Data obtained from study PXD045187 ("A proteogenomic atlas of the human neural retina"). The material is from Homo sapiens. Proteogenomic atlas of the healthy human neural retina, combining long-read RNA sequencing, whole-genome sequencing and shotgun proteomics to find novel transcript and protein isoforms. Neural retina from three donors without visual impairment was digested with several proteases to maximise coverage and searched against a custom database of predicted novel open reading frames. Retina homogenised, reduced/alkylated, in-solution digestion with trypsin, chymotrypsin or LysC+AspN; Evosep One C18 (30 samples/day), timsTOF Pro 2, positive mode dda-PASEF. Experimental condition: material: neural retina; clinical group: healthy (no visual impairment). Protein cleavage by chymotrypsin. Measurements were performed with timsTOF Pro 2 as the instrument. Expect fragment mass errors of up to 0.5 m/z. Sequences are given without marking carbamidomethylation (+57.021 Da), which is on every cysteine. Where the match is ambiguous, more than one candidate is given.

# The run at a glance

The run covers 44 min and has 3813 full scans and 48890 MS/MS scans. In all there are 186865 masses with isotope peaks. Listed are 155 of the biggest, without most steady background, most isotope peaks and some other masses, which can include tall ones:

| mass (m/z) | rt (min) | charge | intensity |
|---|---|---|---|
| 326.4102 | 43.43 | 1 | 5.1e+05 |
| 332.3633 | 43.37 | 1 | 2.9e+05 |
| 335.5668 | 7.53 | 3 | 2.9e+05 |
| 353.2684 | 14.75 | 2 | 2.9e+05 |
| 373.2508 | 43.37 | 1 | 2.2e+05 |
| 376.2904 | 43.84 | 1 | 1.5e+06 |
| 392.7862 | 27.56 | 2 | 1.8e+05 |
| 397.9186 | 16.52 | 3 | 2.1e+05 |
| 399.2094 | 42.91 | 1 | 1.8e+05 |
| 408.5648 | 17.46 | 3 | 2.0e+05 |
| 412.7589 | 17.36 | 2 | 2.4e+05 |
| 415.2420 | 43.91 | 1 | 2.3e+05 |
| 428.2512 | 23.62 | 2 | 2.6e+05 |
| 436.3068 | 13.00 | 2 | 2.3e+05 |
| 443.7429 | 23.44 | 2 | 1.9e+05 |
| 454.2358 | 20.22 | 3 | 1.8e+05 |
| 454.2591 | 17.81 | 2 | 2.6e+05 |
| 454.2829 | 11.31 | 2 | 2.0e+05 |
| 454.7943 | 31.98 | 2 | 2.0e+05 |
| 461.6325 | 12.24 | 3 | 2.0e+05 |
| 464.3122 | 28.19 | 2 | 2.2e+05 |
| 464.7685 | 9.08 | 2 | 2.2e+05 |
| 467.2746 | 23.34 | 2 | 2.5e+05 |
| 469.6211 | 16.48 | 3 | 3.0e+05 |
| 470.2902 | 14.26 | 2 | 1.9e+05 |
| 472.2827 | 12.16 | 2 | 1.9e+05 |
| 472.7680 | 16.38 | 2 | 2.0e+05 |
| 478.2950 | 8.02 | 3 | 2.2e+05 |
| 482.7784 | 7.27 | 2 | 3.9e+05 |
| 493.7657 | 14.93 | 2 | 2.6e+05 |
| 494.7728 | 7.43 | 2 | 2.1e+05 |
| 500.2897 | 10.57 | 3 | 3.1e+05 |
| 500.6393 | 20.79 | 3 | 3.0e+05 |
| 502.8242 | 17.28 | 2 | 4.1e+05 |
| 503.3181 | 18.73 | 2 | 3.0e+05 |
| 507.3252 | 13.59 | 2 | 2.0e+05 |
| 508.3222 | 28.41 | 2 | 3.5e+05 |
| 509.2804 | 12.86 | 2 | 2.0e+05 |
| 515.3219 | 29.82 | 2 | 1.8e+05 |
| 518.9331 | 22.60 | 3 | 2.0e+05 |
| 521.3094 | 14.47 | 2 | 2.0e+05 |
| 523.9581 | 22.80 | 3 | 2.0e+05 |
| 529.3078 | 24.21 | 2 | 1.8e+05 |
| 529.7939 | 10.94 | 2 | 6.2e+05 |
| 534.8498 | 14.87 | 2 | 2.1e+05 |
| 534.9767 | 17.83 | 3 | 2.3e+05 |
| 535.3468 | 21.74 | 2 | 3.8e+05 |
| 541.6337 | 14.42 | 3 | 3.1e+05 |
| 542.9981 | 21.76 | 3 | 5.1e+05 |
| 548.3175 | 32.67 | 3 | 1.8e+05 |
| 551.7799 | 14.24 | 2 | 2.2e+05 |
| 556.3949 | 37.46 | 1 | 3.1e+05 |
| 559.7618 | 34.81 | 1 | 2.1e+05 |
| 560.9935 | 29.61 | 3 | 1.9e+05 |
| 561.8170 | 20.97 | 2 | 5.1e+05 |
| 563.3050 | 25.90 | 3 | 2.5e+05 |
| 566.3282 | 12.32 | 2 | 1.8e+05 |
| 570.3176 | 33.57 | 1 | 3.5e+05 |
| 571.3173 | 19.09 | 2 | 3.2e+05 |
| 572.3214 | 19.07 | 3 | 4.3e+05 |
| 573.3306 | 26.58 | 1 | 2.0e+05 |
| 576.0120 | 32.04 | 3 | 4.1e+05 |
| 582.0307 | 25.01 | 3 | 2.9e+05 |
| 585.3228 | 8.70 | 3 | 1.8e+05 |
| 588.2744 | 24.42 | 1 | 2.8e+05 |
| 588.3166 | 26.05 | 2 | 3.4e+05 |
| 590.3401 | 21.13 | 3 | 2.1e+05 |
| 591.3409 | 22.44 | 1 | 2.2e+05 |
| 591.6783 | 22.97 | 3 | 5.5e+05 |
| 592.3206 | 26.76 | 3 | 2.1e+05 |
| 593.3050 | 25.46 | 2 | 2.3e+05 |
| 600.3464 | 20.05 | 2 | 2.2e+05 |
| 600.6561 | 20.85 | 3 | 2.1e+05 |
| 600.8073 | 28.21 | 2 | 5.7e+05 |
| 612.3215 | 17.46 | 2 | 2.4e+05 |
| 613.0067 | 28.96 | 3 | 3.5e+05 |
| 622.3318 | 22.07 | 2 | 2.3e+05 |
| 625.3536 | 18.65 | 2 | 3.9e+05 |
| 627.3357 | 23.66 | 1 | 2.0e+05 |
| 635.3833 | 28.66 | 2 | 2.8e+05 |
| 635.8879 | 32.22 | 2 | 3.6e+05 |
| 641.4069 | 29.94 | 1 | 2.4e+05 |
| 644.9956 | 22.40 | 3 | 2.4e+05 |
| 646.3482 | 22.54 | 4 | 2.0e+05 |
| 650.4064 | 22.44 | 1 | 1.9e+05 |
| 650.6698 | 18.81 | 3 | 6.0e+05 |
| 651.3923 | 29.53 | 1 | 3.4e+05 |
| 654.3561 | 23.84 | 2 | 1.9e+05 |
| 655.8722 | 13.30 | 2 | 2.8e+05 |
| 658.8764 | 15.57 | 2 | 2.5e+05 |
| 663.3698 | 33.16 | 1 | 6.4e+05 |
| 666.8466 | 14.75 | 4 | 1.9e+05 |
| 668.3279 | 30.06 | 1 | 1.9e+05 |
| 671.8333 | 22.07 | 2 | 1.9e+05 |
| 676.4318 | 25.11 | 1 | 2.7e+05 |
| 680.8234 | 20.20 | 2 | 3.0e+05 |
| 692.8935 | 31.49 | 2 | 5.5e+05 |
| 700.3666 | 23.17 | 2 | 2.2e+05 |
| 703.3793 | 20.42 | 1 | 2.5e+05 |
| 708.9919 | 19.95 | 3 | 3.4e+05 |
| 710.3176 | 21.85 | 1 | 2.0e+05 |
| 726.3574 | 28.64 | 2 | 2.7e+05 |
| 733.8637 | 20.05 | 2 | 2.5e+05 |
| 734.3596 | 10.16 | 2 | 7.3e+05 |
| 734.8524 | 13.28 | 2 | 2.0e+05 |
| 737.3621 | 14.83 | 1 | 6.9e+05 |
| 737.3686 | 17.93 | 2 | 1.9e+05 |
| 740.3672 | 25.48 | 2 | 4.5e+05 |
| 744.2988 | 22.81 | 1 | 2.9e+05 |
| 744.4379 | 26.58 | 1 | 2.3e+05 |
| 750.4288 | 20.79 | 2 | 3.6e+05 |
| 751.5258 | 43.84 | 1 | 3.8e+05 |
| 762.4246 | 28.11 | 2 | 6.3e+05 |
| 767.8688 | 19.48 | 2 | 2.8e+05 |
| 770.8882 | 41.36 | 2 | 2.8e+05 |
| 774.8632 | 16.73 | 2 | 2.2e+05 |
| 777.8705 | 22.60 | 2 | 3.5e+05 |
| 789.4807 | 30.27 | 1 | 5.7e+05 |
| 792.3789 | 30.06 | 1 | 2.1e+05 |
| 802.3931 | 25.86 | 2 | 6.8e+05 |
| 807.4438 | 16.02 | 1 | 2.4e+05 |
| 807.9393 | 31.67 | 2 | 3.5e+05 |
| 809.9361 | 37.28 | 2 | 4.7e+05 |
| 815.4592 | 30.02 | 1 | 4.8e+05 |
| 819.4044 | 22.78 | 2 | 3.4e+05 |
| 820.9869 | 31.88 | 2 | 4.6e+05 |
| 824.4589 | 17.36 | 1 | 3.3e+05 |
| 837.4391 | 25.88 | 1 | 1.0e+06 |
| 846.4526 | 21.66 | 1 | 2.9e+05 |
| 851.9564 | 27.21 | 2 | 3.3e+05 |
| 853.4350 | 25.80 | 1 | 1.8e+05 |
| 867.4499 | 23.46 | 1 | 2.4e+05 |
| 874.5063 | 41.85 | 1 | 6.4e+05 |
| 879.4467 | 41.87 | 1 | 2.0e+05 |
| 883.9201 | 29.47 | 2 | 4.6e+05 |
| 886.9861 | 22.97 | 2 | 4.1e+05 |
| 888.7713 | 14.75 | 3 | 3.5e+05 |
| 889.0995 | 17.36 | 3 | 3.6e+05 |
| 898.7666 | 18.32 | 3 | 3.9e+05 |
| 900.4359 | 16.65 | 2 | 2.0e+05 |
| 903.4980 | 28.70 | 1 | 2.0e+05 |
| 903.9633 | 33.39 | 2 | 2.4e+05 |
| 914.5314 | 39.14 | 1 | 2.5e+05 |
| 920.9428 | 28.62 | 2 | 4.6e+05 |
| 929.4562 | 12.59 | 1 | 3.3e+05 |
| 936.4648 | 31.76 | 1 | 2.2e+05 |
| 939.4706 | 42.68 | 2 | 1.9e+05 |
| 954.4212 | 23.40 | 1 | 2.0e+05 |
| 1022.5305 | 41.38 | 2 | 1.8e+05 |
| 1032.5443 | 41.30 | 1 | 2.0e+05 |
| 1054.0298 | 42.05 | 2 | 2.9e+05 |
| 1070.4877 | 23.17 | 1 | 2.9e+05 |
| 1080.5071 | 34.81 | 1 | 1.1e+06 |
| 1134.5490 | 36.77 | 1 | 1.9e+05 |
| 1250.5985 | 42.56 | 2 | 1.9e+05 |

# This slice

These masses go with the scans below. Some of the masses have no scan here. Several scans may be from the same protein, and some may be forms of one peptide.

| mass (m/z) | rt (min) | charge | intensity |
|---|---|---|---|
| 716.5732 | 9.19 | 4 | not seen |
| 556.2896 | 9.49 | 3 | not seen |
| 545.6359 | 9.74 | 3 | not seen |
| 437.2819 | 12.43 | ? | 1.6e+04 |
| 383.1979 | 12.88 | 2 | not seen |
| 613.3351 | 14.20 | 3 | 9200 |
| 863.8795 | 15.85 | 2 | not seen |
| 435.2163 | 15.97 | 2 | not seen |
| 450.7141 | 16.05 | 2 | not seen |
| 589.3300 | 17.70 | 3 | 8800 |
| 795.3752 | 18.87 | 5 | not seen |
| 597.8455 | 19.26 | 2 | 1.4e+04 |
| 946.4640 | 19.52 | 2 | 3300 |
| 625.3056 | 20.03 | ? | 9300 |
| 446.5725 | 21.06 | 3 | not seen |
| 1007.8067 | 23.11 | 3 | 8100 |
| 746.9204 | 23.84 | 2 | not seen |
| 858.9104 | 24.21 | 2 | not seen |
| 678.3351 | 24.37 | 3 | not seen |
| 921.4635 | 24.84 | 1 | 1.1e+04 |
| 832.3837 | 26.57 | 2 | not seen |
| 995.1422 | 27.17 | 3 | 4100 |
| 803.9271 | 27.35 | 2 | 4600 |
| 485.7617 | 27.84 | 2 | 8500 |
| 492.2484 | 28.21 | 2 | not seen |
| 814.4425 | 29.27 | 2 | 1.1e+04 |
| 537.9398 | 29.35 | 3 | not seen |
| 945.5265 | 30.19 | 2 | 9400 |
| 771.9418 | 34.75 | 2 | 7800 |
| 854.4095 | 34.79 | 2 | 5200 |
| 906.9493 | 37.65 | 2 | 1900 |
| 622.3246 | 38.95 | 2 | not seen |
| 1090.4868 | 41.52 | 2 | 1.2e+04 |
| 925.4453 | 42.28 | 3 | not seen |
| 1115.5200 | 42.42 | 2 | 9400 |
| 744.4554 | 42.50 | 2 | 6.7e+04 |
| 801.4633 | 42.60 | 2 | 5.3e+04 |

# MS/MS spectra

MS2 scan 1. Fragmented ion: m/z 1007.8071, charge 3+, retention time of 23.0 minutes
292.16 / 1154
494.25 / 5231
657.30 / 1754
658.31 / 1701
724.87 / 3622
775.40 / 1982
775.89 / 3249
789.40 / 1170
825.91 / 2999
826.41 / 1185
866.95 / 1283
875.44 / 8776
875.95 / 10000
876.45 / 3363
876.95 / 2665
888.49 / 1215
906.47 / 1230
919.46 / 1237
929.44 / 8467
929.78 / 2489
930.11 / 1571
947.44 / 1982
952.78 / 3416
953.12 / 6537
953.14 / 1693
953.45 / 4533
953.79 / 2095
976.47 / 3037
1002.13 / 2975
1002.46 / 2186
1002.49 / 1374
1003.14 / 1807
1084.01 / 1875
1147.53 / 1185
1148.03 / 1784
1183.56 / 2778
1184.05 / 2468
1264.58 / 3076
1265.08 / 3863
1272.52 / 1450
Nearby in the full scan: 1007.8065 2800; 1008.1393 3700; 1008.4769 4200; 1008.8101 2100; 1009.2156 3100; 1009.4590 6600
Putative peptide: RYLSEVASGDNKQTTVSNSQQAYQEAF, high, 90%
From: 14-3-3 protein beta/alpha (YWHAB, P31946)
Assignments: 875.44 (b16²⁺) | 929.44 (b25³⁺) | 953.12 (b26³⁺) | 494.25 (y4) | 1265.08 (b23²⁺) | 724.87 (b13²⁺) | 976.47 (b18²⁺) | 825.91 (b15²⁺) | 1002.13 (precursor-H2O³⁺) | 1183.56 (b22²⁺) | 775.40 (b14²⁺) | 1084.01 (b20²⁺) | 1148.03 (b21²⁺) | 657.30 (y5) | 1272.52 (y11) | 906.47 (b8) | 888.49 (b8-H2O) | 789.40 (b22³⁺) | 292.16 (a2)

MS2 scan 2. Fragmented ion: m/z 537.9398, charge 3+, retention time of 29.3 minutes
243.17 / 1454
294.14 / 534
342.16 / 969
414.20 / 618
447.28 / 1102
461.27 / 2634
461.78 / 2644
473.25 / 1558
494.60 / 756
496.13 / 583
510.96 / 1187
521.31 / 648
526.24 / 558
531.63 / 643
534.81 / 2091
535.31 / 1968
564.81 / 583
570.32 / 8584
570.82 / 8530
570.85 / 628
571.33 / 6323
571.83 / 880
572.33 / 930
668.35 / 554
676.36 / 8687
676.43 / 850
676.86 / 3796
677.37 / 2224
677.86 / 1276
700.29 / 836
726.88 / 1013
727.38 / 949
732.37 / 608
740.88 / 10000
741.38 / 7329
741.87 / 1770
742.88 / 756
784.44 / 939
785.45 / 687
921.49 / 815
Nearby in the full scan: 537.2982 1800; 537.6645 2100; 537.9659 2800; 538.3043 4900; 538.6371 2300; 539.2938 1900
Putative peptide: RVSLDVNHFAPDEL, very high, 99%
From: Heat shock protein beta-1 (HSPB1, P04792)
Assignments: 740.88 (b13²⁺) | 676.36 (b12²⁺) | 570.32 (b10²⁺) | 461.27 (b8²⁺) | 534.81 (b9²⁺) | 473.25 (y4) | 243.17 (y2-H2O) | 784.44 (b7) | 921.49 (b8) | 521.31 (y9²⁺)

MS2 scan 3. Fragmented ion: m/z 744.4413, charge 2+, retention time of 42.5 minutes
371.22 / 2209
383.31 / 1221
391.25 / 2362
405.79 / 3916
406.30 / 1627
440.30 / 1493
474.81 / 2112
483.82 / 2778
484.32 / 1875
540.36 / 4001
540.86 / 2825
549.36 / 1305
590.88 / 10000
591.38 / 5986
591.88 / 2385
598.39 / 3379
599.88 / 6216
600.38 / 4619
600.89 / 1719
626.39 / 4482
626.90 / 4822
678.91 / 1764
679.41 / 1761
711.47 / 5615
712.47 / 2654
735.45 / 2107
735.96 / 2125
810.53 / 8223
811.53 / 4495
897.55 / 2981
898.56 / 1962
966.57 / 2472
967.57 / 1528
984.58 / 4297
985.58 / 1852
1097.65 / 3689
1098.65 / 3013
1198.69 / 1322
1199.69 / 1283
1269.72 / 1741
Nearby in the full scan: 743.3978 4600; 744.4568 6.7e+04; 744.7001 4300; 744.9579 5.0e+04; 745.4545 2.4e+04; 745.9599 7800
Putative peptide: RLISQIVSSITASL, very high, 99%
From: Tubulin alpha-1B chain (TUBA1B, P68363) (or a close relative)
Assignments: 810.53 (b7) | 599.88 (b11²⁺) | 591.38 (y6) | 711.47 (b6) | 811.53 (b7+i) | 984.58 (b9) | 405.79 (b7²⁺) | 1097.65 (b10) | 598.39 (b5) | 1098.65 (b10+i) | 897.55 (b8) | 712.47 (b6+i) | 966.57 (b9-H2O) | 391.25 (y4) | 735.45 (precursor-H2O²⁺) | 898.56 (b8+i) | 985.58 (b9+i) | 678.91 (b13²⁺) | 1269.72 (b12) | 1198.69 (b11) | 549.36 (b10²⁺) | 383.31 (b3)

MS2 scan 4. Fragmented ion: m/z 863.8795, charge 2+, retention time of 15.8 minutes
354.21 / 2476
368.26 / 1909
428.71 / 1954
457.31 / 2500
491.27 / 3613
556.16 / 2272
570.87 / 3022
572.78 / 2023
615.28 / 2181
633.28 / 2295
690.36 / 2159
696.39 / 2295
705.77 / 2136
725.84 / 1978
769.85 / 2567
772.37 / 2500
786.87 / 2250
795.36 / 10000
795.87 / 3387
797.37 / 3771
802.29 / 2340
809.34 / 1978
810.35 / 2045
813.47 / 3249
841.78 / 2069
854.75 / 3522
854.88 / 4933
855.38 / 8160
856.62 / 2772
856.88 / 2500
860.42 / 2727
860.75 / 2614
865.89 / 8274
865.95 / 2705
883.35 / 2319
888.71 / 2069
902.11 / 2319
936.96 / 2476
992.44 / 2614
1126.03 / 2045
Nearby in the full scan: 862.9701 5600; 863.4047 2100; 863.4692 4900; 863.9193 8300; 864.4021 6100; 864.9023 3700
Putative peptide: unassigned

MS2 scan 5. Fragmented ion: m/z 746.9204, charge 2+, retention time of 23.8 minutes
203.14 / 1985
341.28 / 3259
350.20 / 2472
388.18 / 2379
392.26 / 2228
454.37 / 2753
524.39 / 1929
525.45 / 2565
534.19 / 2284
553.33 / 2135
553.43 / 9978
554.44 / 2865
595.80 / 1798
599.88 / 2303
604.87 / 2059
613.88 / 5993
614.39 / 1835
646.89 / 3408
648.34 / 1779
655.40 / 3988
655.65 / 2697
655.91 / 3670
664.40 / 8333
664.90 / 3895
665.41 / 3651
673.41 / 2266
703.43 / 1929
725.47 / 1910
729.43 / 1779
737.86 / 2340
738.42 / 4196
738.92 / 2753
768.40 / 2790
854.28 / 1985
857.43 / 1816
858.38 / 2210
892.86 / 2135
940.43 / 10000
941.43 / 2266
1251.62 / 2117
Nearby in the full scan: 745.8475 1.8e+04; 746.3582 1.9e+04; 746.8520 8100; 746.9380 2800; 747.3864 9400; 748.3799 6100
Putative peptide: KLVLVGDGGTGKTTF, very high, 99%
From: GTP-binding nuclear protein Ran (RAN, P62826)
Assignments: 940.43 (y10) | 553.43 (b5) | 664.40 (b14²⁺) | 613.88 (b13²⁺) | 341.28 (b3) | 554.44 (b5+i) | 768.40 (y8) | 454.37 (b4) | 525.45 (a5) | 350.20 (y3-H2O) | 737.86 (precursor-H2O²⁺) | 941.43 (y10+i) | 553.33 (y5) | 1251.62 (y13) | 725.47 (b7)

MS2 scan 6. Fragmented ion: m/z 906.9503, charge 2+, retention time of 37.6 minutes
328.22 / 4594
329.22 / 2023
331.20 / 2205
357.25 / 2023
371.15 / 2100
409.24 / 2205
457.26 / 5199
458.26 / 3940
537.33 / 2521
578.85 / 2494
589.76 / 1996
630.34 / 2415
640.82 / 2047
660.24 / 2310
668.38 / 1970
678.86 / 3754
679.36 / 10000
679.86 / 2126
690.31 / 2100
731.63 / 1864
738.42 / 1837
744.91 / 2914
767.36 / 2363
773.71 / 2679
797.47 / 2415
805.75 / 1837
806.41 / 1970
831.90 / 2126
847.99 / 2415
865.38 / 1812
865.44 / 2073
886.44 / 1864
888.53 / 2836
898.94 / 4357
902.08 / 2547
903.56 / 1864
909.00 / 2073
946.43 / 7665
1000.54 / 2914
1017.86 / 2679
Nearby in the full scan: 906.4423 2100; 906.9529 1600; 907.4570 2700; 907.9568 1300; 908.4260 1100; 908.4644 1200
Putative peptide: not identified

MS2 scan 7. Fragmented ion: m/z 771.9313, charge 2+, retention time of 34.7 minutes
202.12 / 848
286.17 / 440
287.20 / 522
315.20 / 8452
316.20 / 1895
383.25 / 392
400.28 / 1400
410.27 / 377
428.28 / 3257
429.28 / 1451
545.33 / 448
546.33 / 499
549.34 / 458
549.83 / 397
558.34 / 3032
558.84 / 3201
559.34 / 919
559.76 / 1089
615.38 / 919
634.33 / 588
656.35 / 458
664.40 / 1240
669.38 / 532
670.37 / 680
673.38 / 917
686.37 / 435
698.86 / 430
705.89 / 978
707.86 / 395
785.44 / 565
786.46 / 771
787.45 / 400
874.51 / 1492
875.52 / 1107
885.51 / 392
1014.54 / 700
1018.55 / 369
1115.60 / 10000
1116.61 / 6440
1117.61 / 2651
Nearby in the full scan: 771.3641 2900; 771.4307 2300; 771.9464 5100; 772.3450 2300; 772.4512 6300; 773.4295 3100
Putative peptide: SNLIPGSPLPHVGAAL, very high, 99%
From: Myocyte-specific enhancer factor 2D (MEF2D, Q14814)
Assignments: 1115.60 (y12) | 315.20 (b3) | 1116.61 (y12+i) | 428.28 (b4) | 558.34 (y12²⁺) | 874.51 (y9) | 400.28 (a4) | 664.40 (y7) | 202.12 (b2) | 669.38 (b7) | 287.20 (a3) | 410.27 (b4-H2O) | 1018.55 (y11)

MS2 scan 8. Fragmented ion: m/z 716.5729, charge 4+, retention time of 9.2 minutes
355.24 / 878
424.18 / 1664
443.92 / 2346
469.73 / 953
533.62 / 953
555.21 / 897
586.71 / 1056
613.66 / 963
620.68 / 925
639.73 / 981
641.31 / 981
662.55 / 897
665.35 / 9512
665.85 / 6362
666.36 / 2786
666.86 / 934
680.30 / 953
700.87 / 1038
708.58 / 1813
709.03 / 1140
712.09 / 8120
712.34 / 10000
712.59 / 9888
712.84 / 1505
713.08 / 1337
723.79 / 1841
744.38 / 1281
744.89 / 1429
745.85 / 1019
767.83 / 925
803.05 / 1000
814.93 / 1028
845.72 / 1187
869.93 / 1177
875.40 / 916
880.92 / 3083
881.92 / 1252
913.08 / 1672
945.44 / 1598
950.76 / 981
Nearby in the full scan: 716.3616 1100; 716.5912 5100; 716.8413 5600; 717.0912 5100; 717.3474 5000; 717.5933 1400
Putative peptide: QNSESGEKNEGSESAPEGQAQQRRPY, high, 90%
From: Y-box-binding protein 1 (YBX1, P67809)
Assignments: 712.34 (precursor-H2O⁴⁺) | 665.35 (y11²⁺) | 880.92 (y16²⁺ or b17²⁺) | 945.44 (y17²⁺) | 744.38 (y13²⁺) | 845.72 (y23³⁺) | 700.87 (y12²⁺) | 767.83 (b15²⁺)

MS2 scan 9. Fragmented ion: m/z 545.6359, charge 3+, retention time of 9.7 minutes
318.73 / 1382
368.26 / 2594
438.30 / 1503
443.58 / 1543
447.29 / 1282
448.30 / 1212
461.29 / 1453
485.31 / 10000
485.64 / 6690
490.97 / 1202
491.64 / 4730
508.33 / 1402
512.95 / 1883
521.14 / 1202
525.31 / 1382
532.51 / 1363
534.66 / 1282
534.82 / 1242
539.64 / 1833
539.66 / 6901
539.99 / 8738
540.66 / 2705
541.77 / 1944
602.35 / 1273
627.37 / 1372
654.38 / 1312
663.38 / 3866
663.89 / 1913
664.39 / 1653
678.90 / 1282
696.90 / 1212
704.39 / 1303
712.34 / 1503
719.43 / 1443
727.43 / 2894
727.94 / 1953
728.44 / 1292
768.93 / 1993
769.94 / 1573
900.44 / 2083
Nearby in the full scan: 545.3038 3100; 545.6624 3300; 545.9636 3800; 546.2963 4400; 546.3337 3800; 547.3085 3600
Putative peptide: VKRHLTGEFEKKY, very high, 99%
From: GTP-binding nuclear protein Ran (RAN, P62826)
Assignments: 485.31 (b12³⁺) | 539.99 (precursor-H2O³⁺) | 663.38 (b11²⁺) | 727.43 (b12²⁺) | 368.26 (b6²⁺) | 900.44 (y7) | 438.30 (y3) | 461.29 (b8²⁺) | 704.39 (y11²⁺) | 534.66 (b9²⁺) | 521.14 (b4)

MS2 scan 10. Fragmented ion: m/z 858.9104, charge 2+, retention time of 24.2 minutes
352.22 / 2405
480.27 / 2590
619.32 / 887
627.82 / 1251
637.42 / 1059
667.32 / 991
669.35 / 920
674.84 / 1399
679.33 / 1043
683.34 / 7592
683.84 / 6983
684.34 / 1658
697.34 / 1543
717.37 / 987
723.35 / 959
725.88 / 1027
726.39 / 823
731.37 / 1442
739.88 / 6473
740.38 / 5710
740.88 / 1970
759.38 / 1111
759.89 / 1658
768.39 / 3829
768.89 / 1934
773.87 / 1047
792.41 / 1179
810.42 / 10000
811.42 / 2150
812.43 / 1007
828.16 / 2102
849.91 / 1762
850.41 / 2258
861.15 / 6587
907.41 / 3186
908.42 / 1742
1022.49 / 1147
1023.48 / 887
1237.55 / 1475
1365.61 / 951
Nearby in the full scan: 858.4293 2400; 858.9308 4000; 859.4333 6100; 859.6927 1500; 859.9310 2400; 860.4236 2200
Putative peptide: GLTGSHGSLPDSQQLGY, very high, 99%
From: CREB-regulated transcription coactivator 1 (CRTC1, Q6UUV9)
Assignments: 810.42 (y7 or b9) | 683.34 (b14²⁺) | 739.88 (b15²⁺) | 768.39 (b16²⁺) | 907.41 (y8) | 480.27 (y4) | 352.22 (y3) | 849.91 (precursor-H2O²⁺) | 908.42 (y8+i) | 697.34 (b8) | 1237.55 (b13) | 792.41 (b9-H2O) | 1022.49 (b11) | 773.87 (y15²⁺) | 679.33 (b8-H2O) | 723.35 (y14²⁺) | 1365.61 (b14) | 669.35 (a8) | 619.32 (b13²⁺) | 1023.48 (b11+i)

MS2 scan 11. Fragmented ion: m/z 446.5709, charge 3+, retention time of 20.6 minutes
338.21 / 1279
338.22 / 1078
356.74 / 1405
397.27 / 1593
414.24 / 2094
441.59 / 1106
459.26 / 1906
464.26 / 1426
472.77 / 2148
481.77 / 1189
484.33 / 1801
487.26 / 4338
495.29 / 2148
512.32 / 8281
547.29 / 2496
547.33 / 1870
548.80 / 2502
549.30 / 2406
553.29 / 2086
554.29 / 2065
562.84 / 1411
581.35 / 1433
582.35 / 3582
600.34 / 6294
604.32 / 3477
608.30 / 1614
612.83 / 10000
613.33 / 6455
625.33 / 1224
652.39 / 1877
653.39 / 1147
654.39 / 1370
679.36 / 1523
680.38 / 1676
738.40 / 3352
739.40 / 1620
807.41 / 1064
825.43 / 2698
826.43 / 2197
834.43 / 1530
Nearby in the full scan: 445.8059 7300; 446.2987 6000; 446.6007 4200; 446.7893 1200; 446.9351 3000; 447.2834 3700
Putative peptide: IQRNPEISHML, very high, 99%
From: Ubiquilin-1 (UBQLN1, Q9UMX0)
Assignments: 612.83 (y10²⁺) | 512.32 (b4) | 600.34 (y5) | 487.26 (y4) | 738.40 (b6) | 548.80 (y9²⁺) | 495.29 (b4-NH3) | 484.33 (a4) | 739.40 (b6+i)

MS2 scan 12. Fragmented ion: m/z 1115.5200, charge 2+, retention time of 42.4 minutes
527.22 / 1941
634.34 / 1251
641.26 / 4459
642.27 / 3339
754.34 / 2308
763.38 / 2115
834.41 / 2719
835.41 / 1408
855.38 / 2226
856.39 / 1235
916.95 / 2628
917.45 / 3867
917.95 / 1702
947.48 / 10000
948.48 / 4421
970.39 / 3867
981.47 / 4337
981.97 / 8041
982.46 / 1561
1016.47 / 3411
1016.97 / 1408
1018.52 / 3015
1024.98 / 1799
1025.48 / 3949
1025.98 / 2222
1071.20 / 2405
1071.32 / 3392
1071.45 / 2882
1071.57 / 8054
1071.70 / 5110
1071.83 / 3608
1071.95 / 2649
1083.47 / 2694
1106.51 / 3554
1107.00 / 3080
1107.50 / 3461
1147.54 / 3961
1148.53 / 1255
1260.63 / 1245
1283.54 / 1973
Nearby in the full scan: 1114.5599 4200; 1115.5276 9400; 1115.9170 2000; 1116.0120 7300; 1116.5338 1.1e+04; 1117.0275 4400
Putative peptide: AKTAFDEAIAELDTLNEESY, very high, 99%
From: 14-3-3 protein beta/alpha (YWHAB, P31946)
Assignments: 947.48 (b9) | 641.26 (y5) | 948.48 (b9+i) | 981.47 (b18²⁺) | 1147.54 (b11) | 970.39 (y8) | 1106.51 (precursor-H2O²⁺) | 1018.52 (b10) | 834.41 (b8) | 1083.47 (y9) | 916.95 (b17²⁺) | 1071.20 (y19-H2O²⁺) | 754.34 (y6) | 855.38 (y7) | 763.38 (b7) | 1283.54 (y11) | 527.22 (y4) | 1024.98 (b19²⁺) | 835.41 (b8+i) | 1148.53 (b11+i) | 634.34 (b6) | 1260.63 (b12) | 856.39 (y7+i)

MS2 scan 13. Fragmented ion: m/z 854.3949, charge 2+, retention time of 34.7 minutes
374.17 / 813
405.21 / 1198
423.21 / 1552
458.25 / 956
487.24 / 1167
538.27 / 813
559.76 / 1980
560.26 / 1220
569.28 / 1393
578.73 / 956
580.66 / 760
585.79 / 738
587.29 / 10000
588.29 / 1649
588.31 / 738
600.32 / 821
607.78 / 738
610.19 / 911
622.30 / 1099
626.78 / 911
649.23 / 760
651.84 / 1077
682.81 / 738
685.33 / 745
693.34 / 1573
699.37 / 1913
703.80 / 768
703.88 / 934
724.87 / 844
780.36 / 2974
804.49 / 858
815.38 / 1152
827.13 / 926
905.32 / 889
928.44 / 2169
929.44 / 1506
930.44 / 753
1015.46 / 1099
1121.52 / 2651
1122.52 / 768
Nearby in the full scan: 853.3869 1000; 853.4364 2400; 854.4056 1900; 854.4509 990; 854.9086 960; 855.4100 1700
Putative peptide: TDIQEPMLSAAQEQF, very high, 99%
From: Ubiquilin-1 (UBQLN1, Q9UMX0)
Assignments: 587.29 (b5) | 780.36 (y7) | 1121.52 (y10) | 928.44 (b8) | 588.29 (b5+i) | 693.34 (y6) | 423.21 (y3) | 929.44 (b8+i) | 569.28 (b5-H2O) | 405.21 (y3-H2O) | 815.38 (b7) | 622.30 (y5) | 1015.46 (b9) | 458.25 (b4) | 1122.52 (y10+i)

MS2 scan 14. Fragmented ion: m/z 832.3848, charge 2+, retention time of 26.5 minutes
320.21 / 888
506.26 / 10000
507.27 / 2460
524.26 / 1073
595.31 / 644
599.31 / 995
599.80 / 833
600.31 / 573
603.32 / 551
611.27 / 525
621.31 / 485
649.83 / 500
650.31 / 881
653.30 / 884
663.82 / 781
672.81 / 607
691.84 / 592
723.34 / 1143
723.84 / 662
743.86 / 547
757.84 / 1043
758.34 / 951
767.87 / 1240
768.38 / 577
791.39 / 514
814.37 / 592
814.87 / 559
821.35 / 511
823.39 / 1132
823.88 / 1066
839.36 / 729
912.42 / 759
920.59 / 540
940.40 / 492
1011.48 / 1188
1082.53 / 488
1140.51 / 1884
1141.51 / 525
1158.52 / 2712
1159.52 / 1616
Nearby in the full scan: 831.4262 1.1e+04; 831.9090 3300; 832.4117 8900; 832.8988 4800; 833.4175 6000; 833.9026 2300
Putative peptide: [Acetyl]-SYGRPPPDVEGM[Oxidation]TSL, very high, 99%
From: Serine/arginine-rich splicing factor 2 (SRSF2, Q01130)
Assignments: 506.26 (b4) | 1158.52 (y11) | 507.27 (b4+i) | 1140.51 (b10) | 1159.52 (y11+i) | 767.87 (y14²⁺) | 1011.48 (b9) | 723.34 (b13²⁺) | 823.39 (precursor-H2O²⁺) | 524.26 (y5) | 599.31 (b11²⁺) | 320.21 (y3) | 653.30 (y6) | 912.42 (b8) | 672.81 (b12²⁺) | 603.32 (b5) | 1141.51 (b10+i)

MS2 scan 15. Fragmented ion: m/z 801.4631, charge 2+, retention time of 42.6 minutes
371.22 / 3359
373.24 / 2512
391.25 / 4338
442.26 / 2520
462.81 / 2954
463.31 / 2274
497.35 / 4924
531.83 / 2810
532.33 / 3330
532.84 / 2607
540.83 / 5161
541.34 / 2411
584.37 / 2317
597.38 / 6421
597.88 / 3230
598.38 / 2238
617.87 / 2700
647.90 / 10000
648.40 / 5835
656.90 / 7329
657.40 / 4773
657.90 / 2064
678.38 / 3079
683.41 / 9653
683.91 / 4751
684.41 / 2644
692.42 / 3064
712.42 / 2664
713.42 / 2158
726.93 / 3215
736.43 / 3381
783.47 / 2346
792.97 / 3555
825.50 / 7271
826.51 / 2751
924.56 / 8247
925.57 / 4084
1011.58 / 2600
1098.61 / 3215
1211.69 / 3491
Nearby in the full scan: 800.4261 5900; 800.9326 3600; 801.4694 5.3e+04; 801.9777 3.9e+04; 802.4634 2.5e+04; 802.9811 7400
Against scan 3, the neutral mass is about 114.04 Da heavier. Recurring here: scan 3's y4. Shifted by that mass, divided by the ion's charge: scan 3's b3 to 497.35 (b4 here), b5 to 712.42 (b6 here), b6 to 825.50 (b7 here), b7 to 924.56 (b8 here), b7²⁺ to 462.81 (b8²⁺ here).
Putative peptide: NRLISQIVSSITASL, very high, 99%
From: Tubulin alpha-1B chain (TUBA1B, P68363) (or a close relative)
Assignments: 924.56 (b8) | 656.90 (b12²⁺) | 825.50 (b7) | 497.35 (b4) | 391.25 (y4) | 925.57 (b8+i) | 1211.69 (b11) | 1098.61 (b10) | 678.38 (y7) | 692.42 (b13²⁺) | 462.81 (b8²⁺) | 826.51 (b7+i) | 712.42 (b6) | 1011.58 (b9) | 373.24 (y4-H2O) | 584.37 (b5)

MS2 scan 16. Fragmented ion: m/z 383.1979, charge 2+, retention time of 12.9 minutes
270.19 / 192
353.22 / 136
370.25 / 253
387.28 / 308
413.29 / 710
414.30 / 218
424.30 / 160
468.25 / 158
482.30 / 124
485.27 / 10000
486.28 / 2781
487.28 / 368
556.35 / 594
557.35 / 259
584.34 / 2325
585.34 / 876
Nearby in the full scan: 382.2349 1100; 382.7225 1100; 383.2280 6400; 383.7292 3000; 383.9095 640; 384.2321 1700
Putative peptide: GRVGDVY, very high, 98%
From: Serine/arginine-rich splicing factor 2 (SRSF2, Q01130) (or a close relative)
Assignments: 485.27 (b5) | 486.28 (b5+i) | 584.34 (b6) | 585.34 (b6+i) | 556.35 (a6) | 370.25 (b4)

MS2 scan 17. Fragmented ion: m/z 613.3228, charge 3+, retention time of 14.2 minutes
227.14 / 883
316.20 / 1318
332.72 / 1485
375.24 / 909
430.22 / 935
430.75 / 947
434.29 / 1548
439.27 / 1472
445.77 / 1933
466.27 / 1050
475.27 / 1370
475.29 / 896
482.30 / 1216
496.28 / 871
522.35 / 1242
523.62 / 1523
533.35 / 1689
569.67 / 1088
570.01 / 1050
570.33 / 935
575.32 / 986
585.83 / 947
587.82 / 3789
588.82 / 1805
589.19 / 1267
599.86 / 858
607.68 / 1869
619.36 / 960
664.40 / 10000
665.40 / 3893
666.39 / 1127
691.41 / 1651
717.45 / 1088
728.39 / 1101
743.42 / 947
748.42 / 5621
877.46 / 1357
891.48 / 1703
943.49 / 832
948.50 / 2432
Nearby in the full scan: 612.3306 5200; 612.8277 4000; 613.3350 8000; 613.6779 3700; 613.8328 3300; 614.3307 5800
Putative peptide: LRPAPEPEAEGSAVKRM, high, 90%
From: Myocyte-specific enhancer factor 2D (MEF2D, Q14814)
Assignments: 664.40 (b6) | 748.42 (y7) | 665.40 (b6+i) | 587.82 (y11²⁺) | 948.50 (y9) | 445.77 (b8²⁺) | 607.68 (precursor-H2O³⁺) | 533.35 (y4) | 691.41 (y6) | 434.29 (y3) | 332.72 (b6²⁺) | 439.27 (y8²⁺) | 877.46 (y8) | 743.42 (b7-H2O) | 943.49 (b9-H2O)

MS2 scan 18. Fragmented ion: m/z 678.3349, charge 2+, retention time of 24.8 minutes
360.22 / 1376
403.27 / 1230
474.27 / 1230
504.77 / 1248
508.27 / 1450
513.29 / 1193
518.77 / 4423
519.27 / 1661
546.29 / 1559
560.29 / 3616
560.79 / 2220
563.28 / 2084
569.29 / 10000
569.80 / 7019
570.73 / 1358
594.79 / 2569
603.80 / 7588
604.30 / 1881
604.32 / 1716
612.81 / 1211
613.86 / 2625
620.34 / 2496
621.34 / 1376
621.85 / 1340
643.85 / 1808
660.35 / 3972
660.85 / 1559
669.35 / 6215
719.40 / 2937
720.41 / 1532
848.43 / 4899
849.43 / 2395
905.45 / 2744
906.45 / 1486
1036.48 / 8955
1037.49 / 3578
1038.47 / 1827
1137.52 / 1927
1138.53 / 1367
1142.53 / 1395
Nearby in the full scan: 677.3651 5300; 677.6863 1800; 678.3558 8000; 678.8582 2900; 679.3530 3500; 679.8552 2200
Putative peptide: GRPPPDVEGMTSL, very high, 99%
From: Serine/arginine-rich splicing factor 2 (SRSF2, Q01130)
Assignments: 569.29 (b11²⁺) | 1036.48 (b10) | 669.35 (precursor-H2O²⁺) | 848.43 (b8) | 518.77 (b10²⁺) | 1037.49 (b10+i) | 719.40 (b7) | 905.45 (b9) | 620.34 (b6) | 849.43 (b8+i) | 1137.52 (b11) | 720.41 (b7+i) | 906.45 (b9+i) | 508.27 (y5) | 1142.53 (y11) | 1138.53 (b11+i) | 612.81 (b12²⁺)

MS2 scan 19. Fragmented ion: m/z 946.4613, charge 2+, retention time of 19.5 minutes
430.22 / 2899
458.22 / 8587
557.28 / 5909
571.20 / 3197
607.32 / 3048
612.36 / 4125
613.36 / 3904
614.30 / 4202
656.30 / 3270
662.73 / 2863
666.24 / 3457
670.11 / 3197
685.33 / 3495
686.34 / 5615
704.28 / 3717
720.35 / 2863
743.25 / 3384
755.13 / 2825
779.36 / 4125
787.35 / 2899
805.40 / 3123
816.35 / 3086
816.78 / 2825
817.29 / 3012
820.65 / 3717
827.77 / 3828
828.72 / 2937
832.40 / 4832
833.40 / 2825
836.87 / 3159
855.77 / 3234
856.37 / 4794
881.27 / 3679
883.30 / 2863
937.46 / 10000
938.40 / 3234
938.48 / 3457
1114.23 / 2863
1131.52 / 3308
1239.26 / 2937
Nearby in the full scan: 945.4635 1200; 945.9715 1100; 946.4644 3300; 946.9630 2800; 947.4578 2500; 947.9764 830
Putative peptide: AAGEEVGAGGGPGGGRPGAGTPL, high, 90%
From: Tumor protein p63-regulated gene 1-like protein (TPRG1L, Q5T0D9)
Assignments: 937.46 (precursor-H2O²⁺) | 458.22 (b5 or y5) | 557.28 (b6) | 856.37 (b11) | 614.30 (b7) | 612.36 (y7) | 685.33 (b8) | 430.22 (a5)

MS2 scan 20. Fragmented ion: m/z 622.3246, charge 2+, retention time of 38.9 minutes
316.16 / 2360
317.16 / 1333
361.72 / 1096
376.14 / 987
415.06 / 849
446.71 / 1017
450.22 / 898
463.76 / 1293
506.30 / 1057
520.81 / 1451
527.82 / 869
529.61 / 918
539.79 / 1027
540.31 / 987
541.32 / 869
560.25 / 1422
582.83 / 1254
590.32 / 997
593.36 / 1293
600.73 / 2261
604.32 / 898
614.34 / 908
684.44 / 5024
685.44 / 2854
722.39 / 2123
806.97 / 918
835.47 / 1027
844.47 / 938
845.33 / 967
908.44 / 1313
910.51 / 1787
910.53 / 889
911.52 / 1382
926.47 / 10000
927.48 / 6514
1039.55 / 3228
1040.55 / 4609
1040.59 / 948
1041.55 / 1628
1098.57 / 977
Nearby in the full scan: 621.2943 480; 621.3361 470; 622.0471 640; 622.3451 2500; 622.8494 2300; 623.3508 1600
Putative peptide: FGLPRLPEEW, very high, 99%
From: Heat shock protein beta-1 (HSPB1, P04792)
Assignments: 926.47 (y7) | 927.48 (y7+i) | 684.44 (b6) | 1039.55 (y8) | 685.44 (b6+i) | 316.16 (y2-H2O) | 910.51 (b8) | 560.25 (y4) | 908.44 (y7-H2O) | 463.76 (y7²⁺)

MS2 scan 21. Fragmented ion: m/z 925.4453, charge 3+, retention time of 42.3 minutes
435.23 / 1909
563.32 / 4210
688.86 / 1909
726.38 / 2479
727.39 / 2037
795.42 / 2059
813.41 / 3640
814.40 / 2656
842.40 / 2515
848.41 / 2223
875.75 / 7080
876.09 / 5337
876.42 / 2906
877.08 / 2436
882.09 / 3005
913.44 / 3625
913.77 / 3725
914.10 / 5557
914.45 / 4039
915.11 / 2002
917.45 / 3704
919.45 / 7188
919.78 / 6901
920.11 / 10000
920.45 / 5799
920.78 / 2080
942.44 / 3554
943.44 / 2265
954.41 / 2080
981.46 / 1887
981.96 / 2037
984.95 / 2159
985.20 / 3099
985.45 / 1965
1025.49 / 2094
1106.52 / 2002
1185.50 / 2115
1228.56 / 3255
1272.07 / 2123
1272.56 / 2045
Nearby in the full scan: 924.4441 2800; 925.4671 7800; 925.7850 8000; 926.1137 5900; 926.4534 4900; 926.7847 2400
Putative peptide: AKTAFDEAIAELDTLNEESYKDSTL, high, 90%
From: 14-3-3 protein beta/alpha (YWHAB, P31946)
Assignments: 919.45 (precursor-H2O³⁺) | 563.32 (y5) | 914.45 (y16²⁺) | 813.41 (y7) | 942.44 (y8) | 1228.56 (b22²⁺) | 882.09 (b24³⁺) | 726.38 (y6) | 943.44 (y8+i) | 848.41 (b23³⁺) | 1272.07 (b23²⁺) | 1185.50 (y10) | 795.42 (b15²⁺ or y7-H2O) | 981.96 (b18²⁺) | 1106.52 (b20²⁺) | 435.23 (y4)

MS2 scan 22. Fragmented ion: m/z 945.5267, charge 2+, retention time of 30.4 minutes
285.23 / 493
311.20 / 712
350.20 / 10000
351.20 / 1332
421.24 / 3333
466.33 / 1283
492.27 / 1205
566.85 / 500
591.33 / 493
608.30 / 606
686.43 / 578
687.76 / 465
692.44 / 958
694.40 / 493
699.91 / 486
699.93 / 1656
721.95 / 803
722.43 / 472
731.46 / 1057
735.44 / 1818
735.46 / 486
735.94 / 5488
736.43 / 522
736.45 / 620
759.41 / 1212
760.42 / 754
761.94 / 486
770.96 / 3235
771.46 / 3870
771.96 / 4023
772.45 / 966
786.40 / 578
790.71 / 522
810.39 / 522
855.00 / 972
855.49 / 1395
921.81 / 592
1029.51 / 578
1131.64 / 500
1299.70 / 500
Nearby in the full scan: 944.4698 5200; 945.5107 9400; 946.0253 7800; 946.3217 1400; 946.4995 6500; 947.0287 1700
Putative peptide: VRPLPPAAIESPAVAAPAY, high, 90%
From: Heat shock protein beta-1 (HSPB1, P04792)
Assignments: 350.20 (y3) | 421.24 (y4) | 770.96 (b16²⁺) | 735.44 (b15²⁺) | 699.93 (b14²⁺) | 351.20 (y3+i) | 466.33 (b4) | 759.41 (y8) | 492.27 (y5) | 731.46 (b7) | 855.00 (b18²⁺) | 760.42 (y8+i) | 1131.64 (b11) | 1299.70 (b13) | 591.33 (y6)

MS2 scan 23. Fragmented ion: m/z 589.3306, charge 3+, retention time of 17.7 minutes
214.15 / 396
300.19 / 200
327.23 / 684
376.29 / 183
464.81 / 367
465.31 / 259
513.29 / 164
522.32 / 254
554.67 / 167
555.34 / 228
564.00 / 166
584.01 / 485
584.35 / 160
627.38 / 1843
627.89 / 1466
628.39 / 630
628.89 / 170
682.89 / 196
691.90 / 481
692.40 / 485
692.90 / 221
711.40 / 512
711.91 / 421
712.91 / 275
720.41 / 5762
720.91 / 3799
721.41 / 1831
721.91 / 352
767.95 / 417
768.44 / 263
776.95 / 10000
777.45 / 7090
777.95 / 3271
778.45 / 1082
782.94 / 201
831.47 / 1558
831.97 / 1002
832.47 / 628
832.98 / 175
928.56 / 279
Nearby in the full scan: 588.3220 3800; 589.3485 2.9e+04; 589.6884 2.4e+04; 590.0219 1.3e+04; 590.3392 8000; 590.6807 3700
Putative peptide: NVIGEPIDERGPIKTK, high, 90%
Assignments: 776.95 (y14²⁺) | 720.41 (y13²⁺) | 627.38 (y11²⁺) | 327.23 (b3) | 711.40 (y13-H2O²⁺) | 691.90 (y12²⁺) | 767.95 (y14-H2O²⁺) | 214.15 (b2) | 464.81 (y8²⁺) | 928.56 (y8) | 522.32 (y9²⁺) | 376.29 (y3) | 513.29 (b5)

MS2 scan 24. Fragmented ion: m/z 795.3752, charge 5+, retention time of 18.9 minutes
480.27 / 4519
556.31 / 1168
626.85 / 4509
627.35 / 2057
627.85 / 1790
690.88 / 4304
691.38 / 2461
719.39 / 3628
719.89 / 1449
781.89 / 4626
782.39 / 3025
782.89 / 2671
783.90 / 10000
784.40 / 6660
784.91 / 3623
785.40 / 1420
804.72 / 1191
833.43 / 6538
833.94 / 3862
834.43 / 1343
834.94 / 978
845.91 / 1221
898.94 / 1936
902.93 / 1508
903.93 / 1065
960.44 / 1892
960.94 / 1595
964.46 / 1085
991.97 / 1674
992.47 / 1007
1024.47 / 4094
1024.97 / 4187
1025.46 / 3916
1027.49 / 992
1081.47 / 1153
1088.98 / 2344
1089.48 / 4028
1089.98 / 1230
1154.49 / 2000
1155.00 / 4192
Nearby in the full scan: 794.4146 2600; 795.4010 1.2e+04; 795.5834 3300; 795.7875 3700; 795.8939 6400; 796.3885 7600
Putative peptide: GRRPQYSNPPVQGEVMEGADNQGAGEQGRPVRQNMY, high, 90%
From: Y-box-binding protein 1 (YBX1, P67809)
Assignments: 783.90 (b14²⁺) | 833.43 (b15²⁺) | 781.89 (y14²⁺) | 480.27 (b8²⁺) | 626.85 (b11²⁺) | 690.88 (b12²⁺) | 1155.00 (y21²⁺) | 1024.97 (y19²⁺) | 1089.48 (y20²⁺) | 719.39 (b13²⁺) | 898.94 (b16²⁺) | 960.44 (y17²⁺) | 991.97 (b18²⁺) | 902.93 (y16²⁺) | 845.91 (y15²⁺) | 804.72 (b22³⁺) | 1027.49 (b19²⁺)

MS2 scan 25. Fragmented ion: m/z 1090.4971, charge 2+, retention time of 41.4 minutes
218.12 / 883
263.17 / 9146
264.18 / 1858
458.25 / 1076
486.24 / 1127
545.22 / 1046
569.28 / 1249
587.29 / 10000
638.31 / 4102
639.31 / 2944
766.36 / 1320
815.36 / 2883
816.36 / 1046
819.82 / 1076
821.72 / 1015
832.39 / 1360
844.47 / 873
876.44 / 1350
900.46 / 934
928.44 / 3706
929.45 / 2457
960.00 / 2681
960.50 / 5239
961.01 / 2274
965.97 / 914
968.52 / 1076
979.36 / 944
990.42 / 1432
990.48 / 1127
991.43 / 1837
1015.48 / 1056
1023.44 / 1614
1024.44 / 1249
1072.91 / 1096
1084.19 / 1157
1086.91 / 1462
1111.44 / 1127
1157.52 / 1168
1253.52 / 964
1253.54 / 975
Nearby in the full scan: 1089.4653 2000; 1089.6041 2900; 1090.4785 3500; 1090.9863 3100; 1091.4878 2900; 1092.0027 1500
Relative to scan 13, the neutral mass is about 472.20 Da heavier. Shared peaks include scan 13's b4, b5, b7, b8 and b9.
Putative peptide: TDIQEPMLSAAQEQFGGNPF, very high, 99%
From: Ubiquilin-1 (UBQLN1, Q9UMX0)
Assignments: 587.29 (b5) | 263.17 (y2) | 638.31 (y6) | 928.44 (b8) | 815.36 (b7) | 929.45 (b8+i) | 1023.44 (y9) | 766.36 (y7) | 569.28 (b5-H2O) | 1024.44 (y9+i) | 1157.52 (b11) | 458.25 (b4) | 1015.48 (b9) | 816.36 (b7+i) | 900.46 (a8)

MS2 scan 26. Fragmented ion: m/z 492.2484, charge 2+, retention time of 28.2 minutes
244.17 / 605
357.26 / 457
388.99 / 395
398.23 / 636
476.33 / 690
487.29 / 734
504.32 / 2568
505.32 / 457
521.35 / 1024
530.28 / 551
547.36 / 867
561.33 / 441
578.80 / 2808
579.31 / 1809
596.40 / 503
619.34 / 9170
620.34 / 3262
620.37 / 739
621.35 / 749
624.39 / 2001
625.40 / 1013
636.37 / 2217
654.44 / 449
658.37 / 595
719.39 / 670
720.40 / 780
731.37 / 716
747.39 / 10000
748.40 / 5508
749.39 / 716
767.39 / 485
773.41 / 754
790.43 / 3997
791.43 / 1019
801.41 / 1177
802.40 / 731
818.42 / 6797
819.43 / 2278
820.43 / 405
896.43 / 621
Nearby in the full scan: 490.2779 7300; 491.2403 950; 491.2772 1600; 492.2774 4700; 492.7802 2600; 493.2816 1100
Putative peptide: SRLFDQAF, very high, 99%
From: Heat shock protein beta-1 (HSPB1, P04792)
Assignments: 747.39 (b6) | 619.34 (b5) | 818.42 (b7) | 748.40 (b6+i) | 620.34 (b5+i) | 504.32 (b4) | 819.43 (b7+i) | 801.41 (b7-NH3) | 487.29 (b4-NH3) | 802.40 (b7-NH3+i) | 476.33 (a4) | 719.39 (a6) | 896.43 (y7) | 244.17 (b2) | 357.26 (b3) | 505.32 (b4+i)

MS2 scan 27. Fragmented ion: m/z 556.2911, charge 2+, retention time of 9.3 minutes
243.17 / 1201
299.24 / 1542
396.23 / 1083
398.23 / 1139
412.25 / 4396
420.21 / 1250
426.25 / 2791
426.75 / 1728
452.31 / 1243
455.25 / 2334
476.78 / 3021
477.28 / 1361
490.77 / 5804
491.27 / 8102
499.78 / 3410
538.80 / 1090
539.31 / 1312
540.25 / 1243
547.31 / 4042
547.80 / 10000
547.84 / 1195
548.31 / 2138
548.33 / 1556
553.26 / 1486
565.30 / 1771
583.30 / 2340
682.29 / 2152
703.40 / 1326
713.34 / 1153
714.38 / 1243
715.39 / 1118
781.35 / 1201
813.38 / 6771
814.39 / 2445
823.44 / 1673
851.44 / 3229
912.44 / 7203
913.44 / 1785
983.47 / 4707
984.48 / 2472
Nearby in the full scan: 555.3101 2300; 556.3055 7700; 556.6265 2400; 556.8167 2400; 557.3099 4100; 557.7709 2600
Putative peptide: KAVTEQGHEL, very high, 99%
From: 14-3-3 protein beta/alpha (YWHAB, P31946)
Assignments: 912.44 (y8) | 813.38 (y7) | 490.77 (b9²⁺) | 983.47 (y9) | 547.31 (precursor-H2O²⁺) | 851.44 (b8) | 426.25 (b8²⁺) | 984.48 (y9+i) | 814.39 (y7+i) | 583.30 (y5) | 455.25 (y4) | 913.44 (y8+i) | 565.30 (y5-H2O) | 823.44 (a8) | 299.24 (b3) | 714.38 (b7) | 243.17 (y2-H2O) | 398.23 (y3)

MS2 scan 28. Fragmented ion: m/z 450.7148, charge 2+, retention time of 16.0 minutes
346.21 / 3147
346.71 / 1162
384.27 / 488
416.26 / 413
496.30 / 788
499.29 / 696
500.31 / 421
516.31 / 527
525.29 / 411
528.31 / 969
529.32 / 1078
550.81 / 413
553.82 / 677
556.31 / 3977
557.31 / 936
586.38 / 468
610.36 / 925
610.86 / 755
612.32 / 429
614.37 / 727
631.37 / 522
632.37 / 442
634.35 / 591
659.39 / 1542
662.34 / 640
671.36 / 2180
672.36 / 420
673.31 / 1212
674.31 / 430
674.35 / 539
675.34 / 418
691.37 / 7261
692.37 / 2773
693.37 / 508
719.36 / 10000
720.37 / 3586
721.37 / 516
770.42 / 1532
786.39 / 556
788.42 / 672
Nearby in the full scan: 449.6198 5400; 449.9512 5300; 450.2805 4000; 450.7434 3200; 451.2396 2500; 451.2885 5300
Putative peptide: GGLRDGYY, very high, 99%
From: GTP-binding nuclear protein Ran (RAN, P62826)
Assignments: 719.36 (b7) | 556.31 (b6) | 720.37 (b7+i) | 673.31 (y5) | 528.31 (a6) | 557.31 (b6+i) | 786.39 (y6) | 384.27 (b4) | 674.31 (y5+i)

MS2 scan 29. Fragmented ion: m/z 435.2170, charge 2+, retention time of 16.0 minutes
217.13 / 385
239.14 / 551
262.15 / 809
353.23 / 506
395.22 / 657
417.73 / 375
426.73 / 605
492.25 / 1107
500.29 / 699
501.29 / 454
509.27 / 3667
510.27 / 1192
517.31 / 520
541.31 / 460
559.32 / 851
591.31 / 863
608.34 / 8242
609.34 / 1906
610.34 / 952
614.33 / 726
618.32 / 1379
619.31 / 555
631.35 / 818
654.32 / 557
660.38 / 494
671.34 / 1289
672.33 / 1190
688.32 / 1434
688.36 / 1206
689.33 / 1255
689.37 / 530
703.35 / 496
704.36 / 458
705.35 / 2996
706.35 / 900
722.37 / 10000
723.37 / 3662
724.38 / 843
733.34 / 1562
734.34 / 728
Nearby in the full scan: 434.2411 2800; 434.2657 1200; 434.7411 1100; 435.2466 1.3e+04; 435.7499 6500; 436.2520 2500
Putative peptide: FNVRNGY, very high, 99%
From: Y-box-binding protein 1 (YBX1, P67809) (or a close relative)
Assignments: 722.37 (y6) | 608.34 (y5) | 509.27 (y4) | 723.37 (y6+i) | 705.35 (y6-NH3) | 609.34 (y5+i) | 688.32 (b6) | 671.34 (b6-NH3) | 510.27 (y4+i) | 492.25 (y4-NH3) | 706.35 (y6-NH3+i) | 591.31 (y5-NH3) | 631.35 (b5) | 262.15 (b2) | 614.33 (b5-NH3) | 500.29 (b4-NH3) | 239.14 (y2) | 517.31 (b4) | 353.23 (y3) | 660.38 (a6)

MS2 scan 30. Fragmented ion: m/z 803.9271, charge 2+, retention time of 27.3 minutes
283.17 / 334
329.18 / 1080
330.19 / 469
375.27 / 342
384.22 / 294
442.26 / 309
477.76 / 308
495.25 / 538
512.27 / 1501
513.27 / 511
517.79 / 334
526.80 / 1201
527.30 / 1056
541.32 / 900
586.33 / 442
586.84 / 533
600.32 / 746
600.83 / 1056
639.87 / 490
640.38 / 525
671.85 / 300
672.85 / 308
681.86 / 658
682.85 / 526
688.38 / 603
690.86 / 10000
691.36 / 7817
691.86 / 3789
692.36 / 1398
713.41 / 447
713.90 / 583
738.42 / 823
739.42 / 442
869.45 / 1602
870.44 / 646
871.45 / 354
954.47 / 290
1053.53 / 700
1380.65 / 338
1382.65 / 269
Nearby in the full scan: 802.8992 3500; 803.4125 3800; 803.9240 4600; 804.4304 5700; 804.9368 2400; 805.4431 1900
Putative peptide: LIPNATQPESKVFY, high, 90%
From: 14-3-3 protein beta/alpha (YWHAB, P31946)
Assignments: 690.86 (y12²⁺) | 869.45 (y7) | 329.18 (y2) | 738.42 (b7) | 681.86 (y12-H2O²⁺) | 870.44 (y7+i) | 739.42 (b7+i) | 1380.65 (y12)

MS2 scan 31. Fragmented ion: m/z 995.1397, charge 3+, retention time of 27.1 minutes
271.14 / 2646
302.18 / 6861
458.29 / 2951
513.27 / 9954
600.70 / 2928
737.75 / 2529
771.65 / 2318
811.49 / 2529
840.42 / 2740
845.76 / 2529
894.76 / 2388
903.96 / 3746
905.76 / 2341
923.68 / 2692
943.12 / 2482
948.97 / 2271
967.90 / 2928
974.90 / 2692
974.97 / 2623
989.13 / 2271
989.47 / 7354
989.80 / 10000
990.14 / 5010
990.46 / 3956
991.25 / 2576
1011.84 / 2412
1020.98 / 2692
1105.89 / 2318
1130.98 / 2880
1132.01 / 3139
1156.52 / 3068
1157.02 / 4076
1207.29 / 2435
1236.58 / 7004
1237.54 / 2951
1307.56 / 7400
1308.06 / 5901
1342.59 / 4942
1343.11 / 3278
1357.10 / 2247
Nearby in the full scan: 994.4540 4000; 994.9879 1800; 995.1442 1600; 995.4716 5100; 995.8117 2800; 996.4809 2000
Putative peptide: ASLVSNTSSGEGSQPSRTENRDPLPNPW, high, 90%
From: Ubiquilin-1 (UBQLN1, Q9UMX0)
Assignments: 513.27 (y4) | 1307.56 (y24²⁺) | 989.47 (precursor-H2O³⁺) | 1236.58 (b24²⁺) | 302.18 (y2) | 903.96 (y15²⁺) | 1156.52 (y21²⁺) | 458.29 (b5) | 1130.98 (b22²⁺) | 1357.10 (y25²⁺)

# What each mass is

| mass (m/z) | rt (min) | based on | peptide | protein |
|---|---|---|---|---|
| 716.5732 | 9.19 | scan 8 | QNSESGEKNEGSESAPEGQAQQRRPY | YBX1 |
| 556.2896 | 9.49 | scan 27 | KAVTEQGHEL | YWHAB |
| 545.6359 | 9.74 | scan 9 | VKRHLTGEFEKKY | RAN |
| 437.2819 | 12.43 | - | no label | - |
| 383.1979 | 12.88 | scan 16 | GRVGDVY | SRSF2 (or a close relative) |
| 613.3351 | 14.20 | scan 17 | LRPAPEPEAEGSAVKRM | MEF2D |
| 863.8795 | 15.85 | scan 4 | no label | - |
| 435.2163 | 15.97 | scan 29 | FNVRNGY | YBX1 (or a close relative) |
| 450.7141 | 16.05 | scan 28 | GGLRDGYY | RAN |
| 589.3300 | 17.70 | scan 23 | NVIGEPIDERGPIKTK | - |
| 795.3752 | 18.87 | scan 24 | GRRPQYSNPPVQGEVMEGADNQGAGEQGRPVRQNMY | YBX1 |
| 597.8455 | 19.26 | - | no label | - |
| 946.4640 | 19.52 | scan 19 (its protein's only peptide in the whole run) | AAGEEVGAGGGPGGGRPGAGTPL | TPRG1L (rests on one peptide) |
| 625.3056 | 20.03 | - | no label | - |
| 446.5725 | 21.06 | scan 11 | IQRNPEISHML | UBQLN1 |
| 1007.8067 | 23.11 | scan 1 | RYLSEVASGDNKQTTVSNSQQAYQEAF | YWHAB |
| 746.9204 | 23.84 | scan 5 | KLVLVGDGGTGKTTF | RAN |
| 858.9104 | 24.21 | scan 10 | GLTGSHGSLPDSQQLGY | CRTC1 |
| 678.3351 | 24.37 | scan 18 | GRPPPDVEGMTSL | SRSF2 |
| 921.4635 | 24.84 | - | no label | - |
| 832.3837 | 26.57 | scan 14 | [Acetyl]-SYGRPPPDVEGM[Oxidation]TSL | SRSF2 |
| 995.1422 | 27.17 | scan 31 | ASLVSNTSSGEGSQPSRTENRDPLPNPW | UBQLN1 |
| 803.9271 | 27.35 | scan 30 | LIPNATQPESKVFY | YWHAB |
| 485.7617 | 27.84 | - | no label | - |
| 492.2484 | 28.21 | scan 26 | SRLFDQAF | HSPB1 |
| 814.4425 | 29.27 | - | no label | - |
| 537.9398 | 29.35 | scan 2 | RVSLDVNHFAPDEL | HSPB1 |
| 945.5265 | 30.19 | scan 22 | VRPLPPAAIESPAVAAPAY | HSPB1 |
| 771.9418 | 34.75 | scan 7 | SNLIPGSPLPHVGAAL | MEF2D |
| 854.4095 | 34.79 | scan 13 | TDIQEPMLSAAQEQF | UBQLN1 |
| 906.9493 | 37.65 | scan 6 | no label | - |
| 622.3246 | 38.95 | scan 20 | FGLPRLPEEW | HSPB1 |
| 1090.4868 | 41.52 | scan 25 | TDIQEPMLSAAQEQFGGNPF | UBQLN1 |
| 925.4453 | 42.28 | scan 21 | AKTAFDEAIAELDTLNEESYKDSTL | YWHAB |
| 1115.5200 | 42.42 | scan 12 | AKTAFDEAIAELDTLNEESY | YWHAB |
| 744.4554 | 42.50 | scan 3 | RLISQIVSSITASL | TUBA1B (or a close relative) |
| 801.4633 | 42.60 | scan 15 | NRLISQIVSSITASL | TUBA1B (or a close relative) |

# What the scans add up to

- Scans 1, 12, 21, 27 and 30: 5 peptides of 14-3-3 protein beta/alpha (YWHAB, P31946). These scans cover residues 29-38, 107-120, 129-155 and 194-218 of its 246 residues.
- Scans 2, 20, 22 and 26: 4 peptides of Heat shock protein beta-1 (HSPB1, P04792). These scans cover residues 26-42, 55-73 and 96-109 of its 205 residues.
- Scans 3 and 15: 2 peptides of Tubulin alpha-1B chain (TUBA1B, P68363). These scans cover residues 228-242 of its 451 residues. Each could also come from a close relative.
- Scans 5, 9 and 28: 3 peptides of GTP-binding nuclear protein Ran (RAN, P62826). These scans cover residues 12-39 and 73-80 of its 216 residues.
- Scans 7 and 17: 2 peptides of Myocyte-specific enhancer factor 2D (MEF2D, Q14814). These scans cover residues 413-428 and 497-513 of its 521 residues.
- Scans 8, 24 and 29: 3 peptides of Y-box-binding protein 1 (YBX1, P67809). These scans cover residues 66-72, 163-188 and 203-238 of its 324 residues. 1 of the peptides could also come from a close relative.
- Scans 11, 13, 25 and 31: 4 peptides of Ubiquilin-1 (UBQLN1, Q9UMX0). These scans cover residues 219-229 and 277-324 of its 589 residues.
- Scans 14, 16 and 18: 3 peptides of Serine/arginine-rich splicing factor 2 (SRSF2, Q01130). These scans cover residues 2-16 and 38-44 of its 221 residues. 1 of the peptides could also come from a close relative.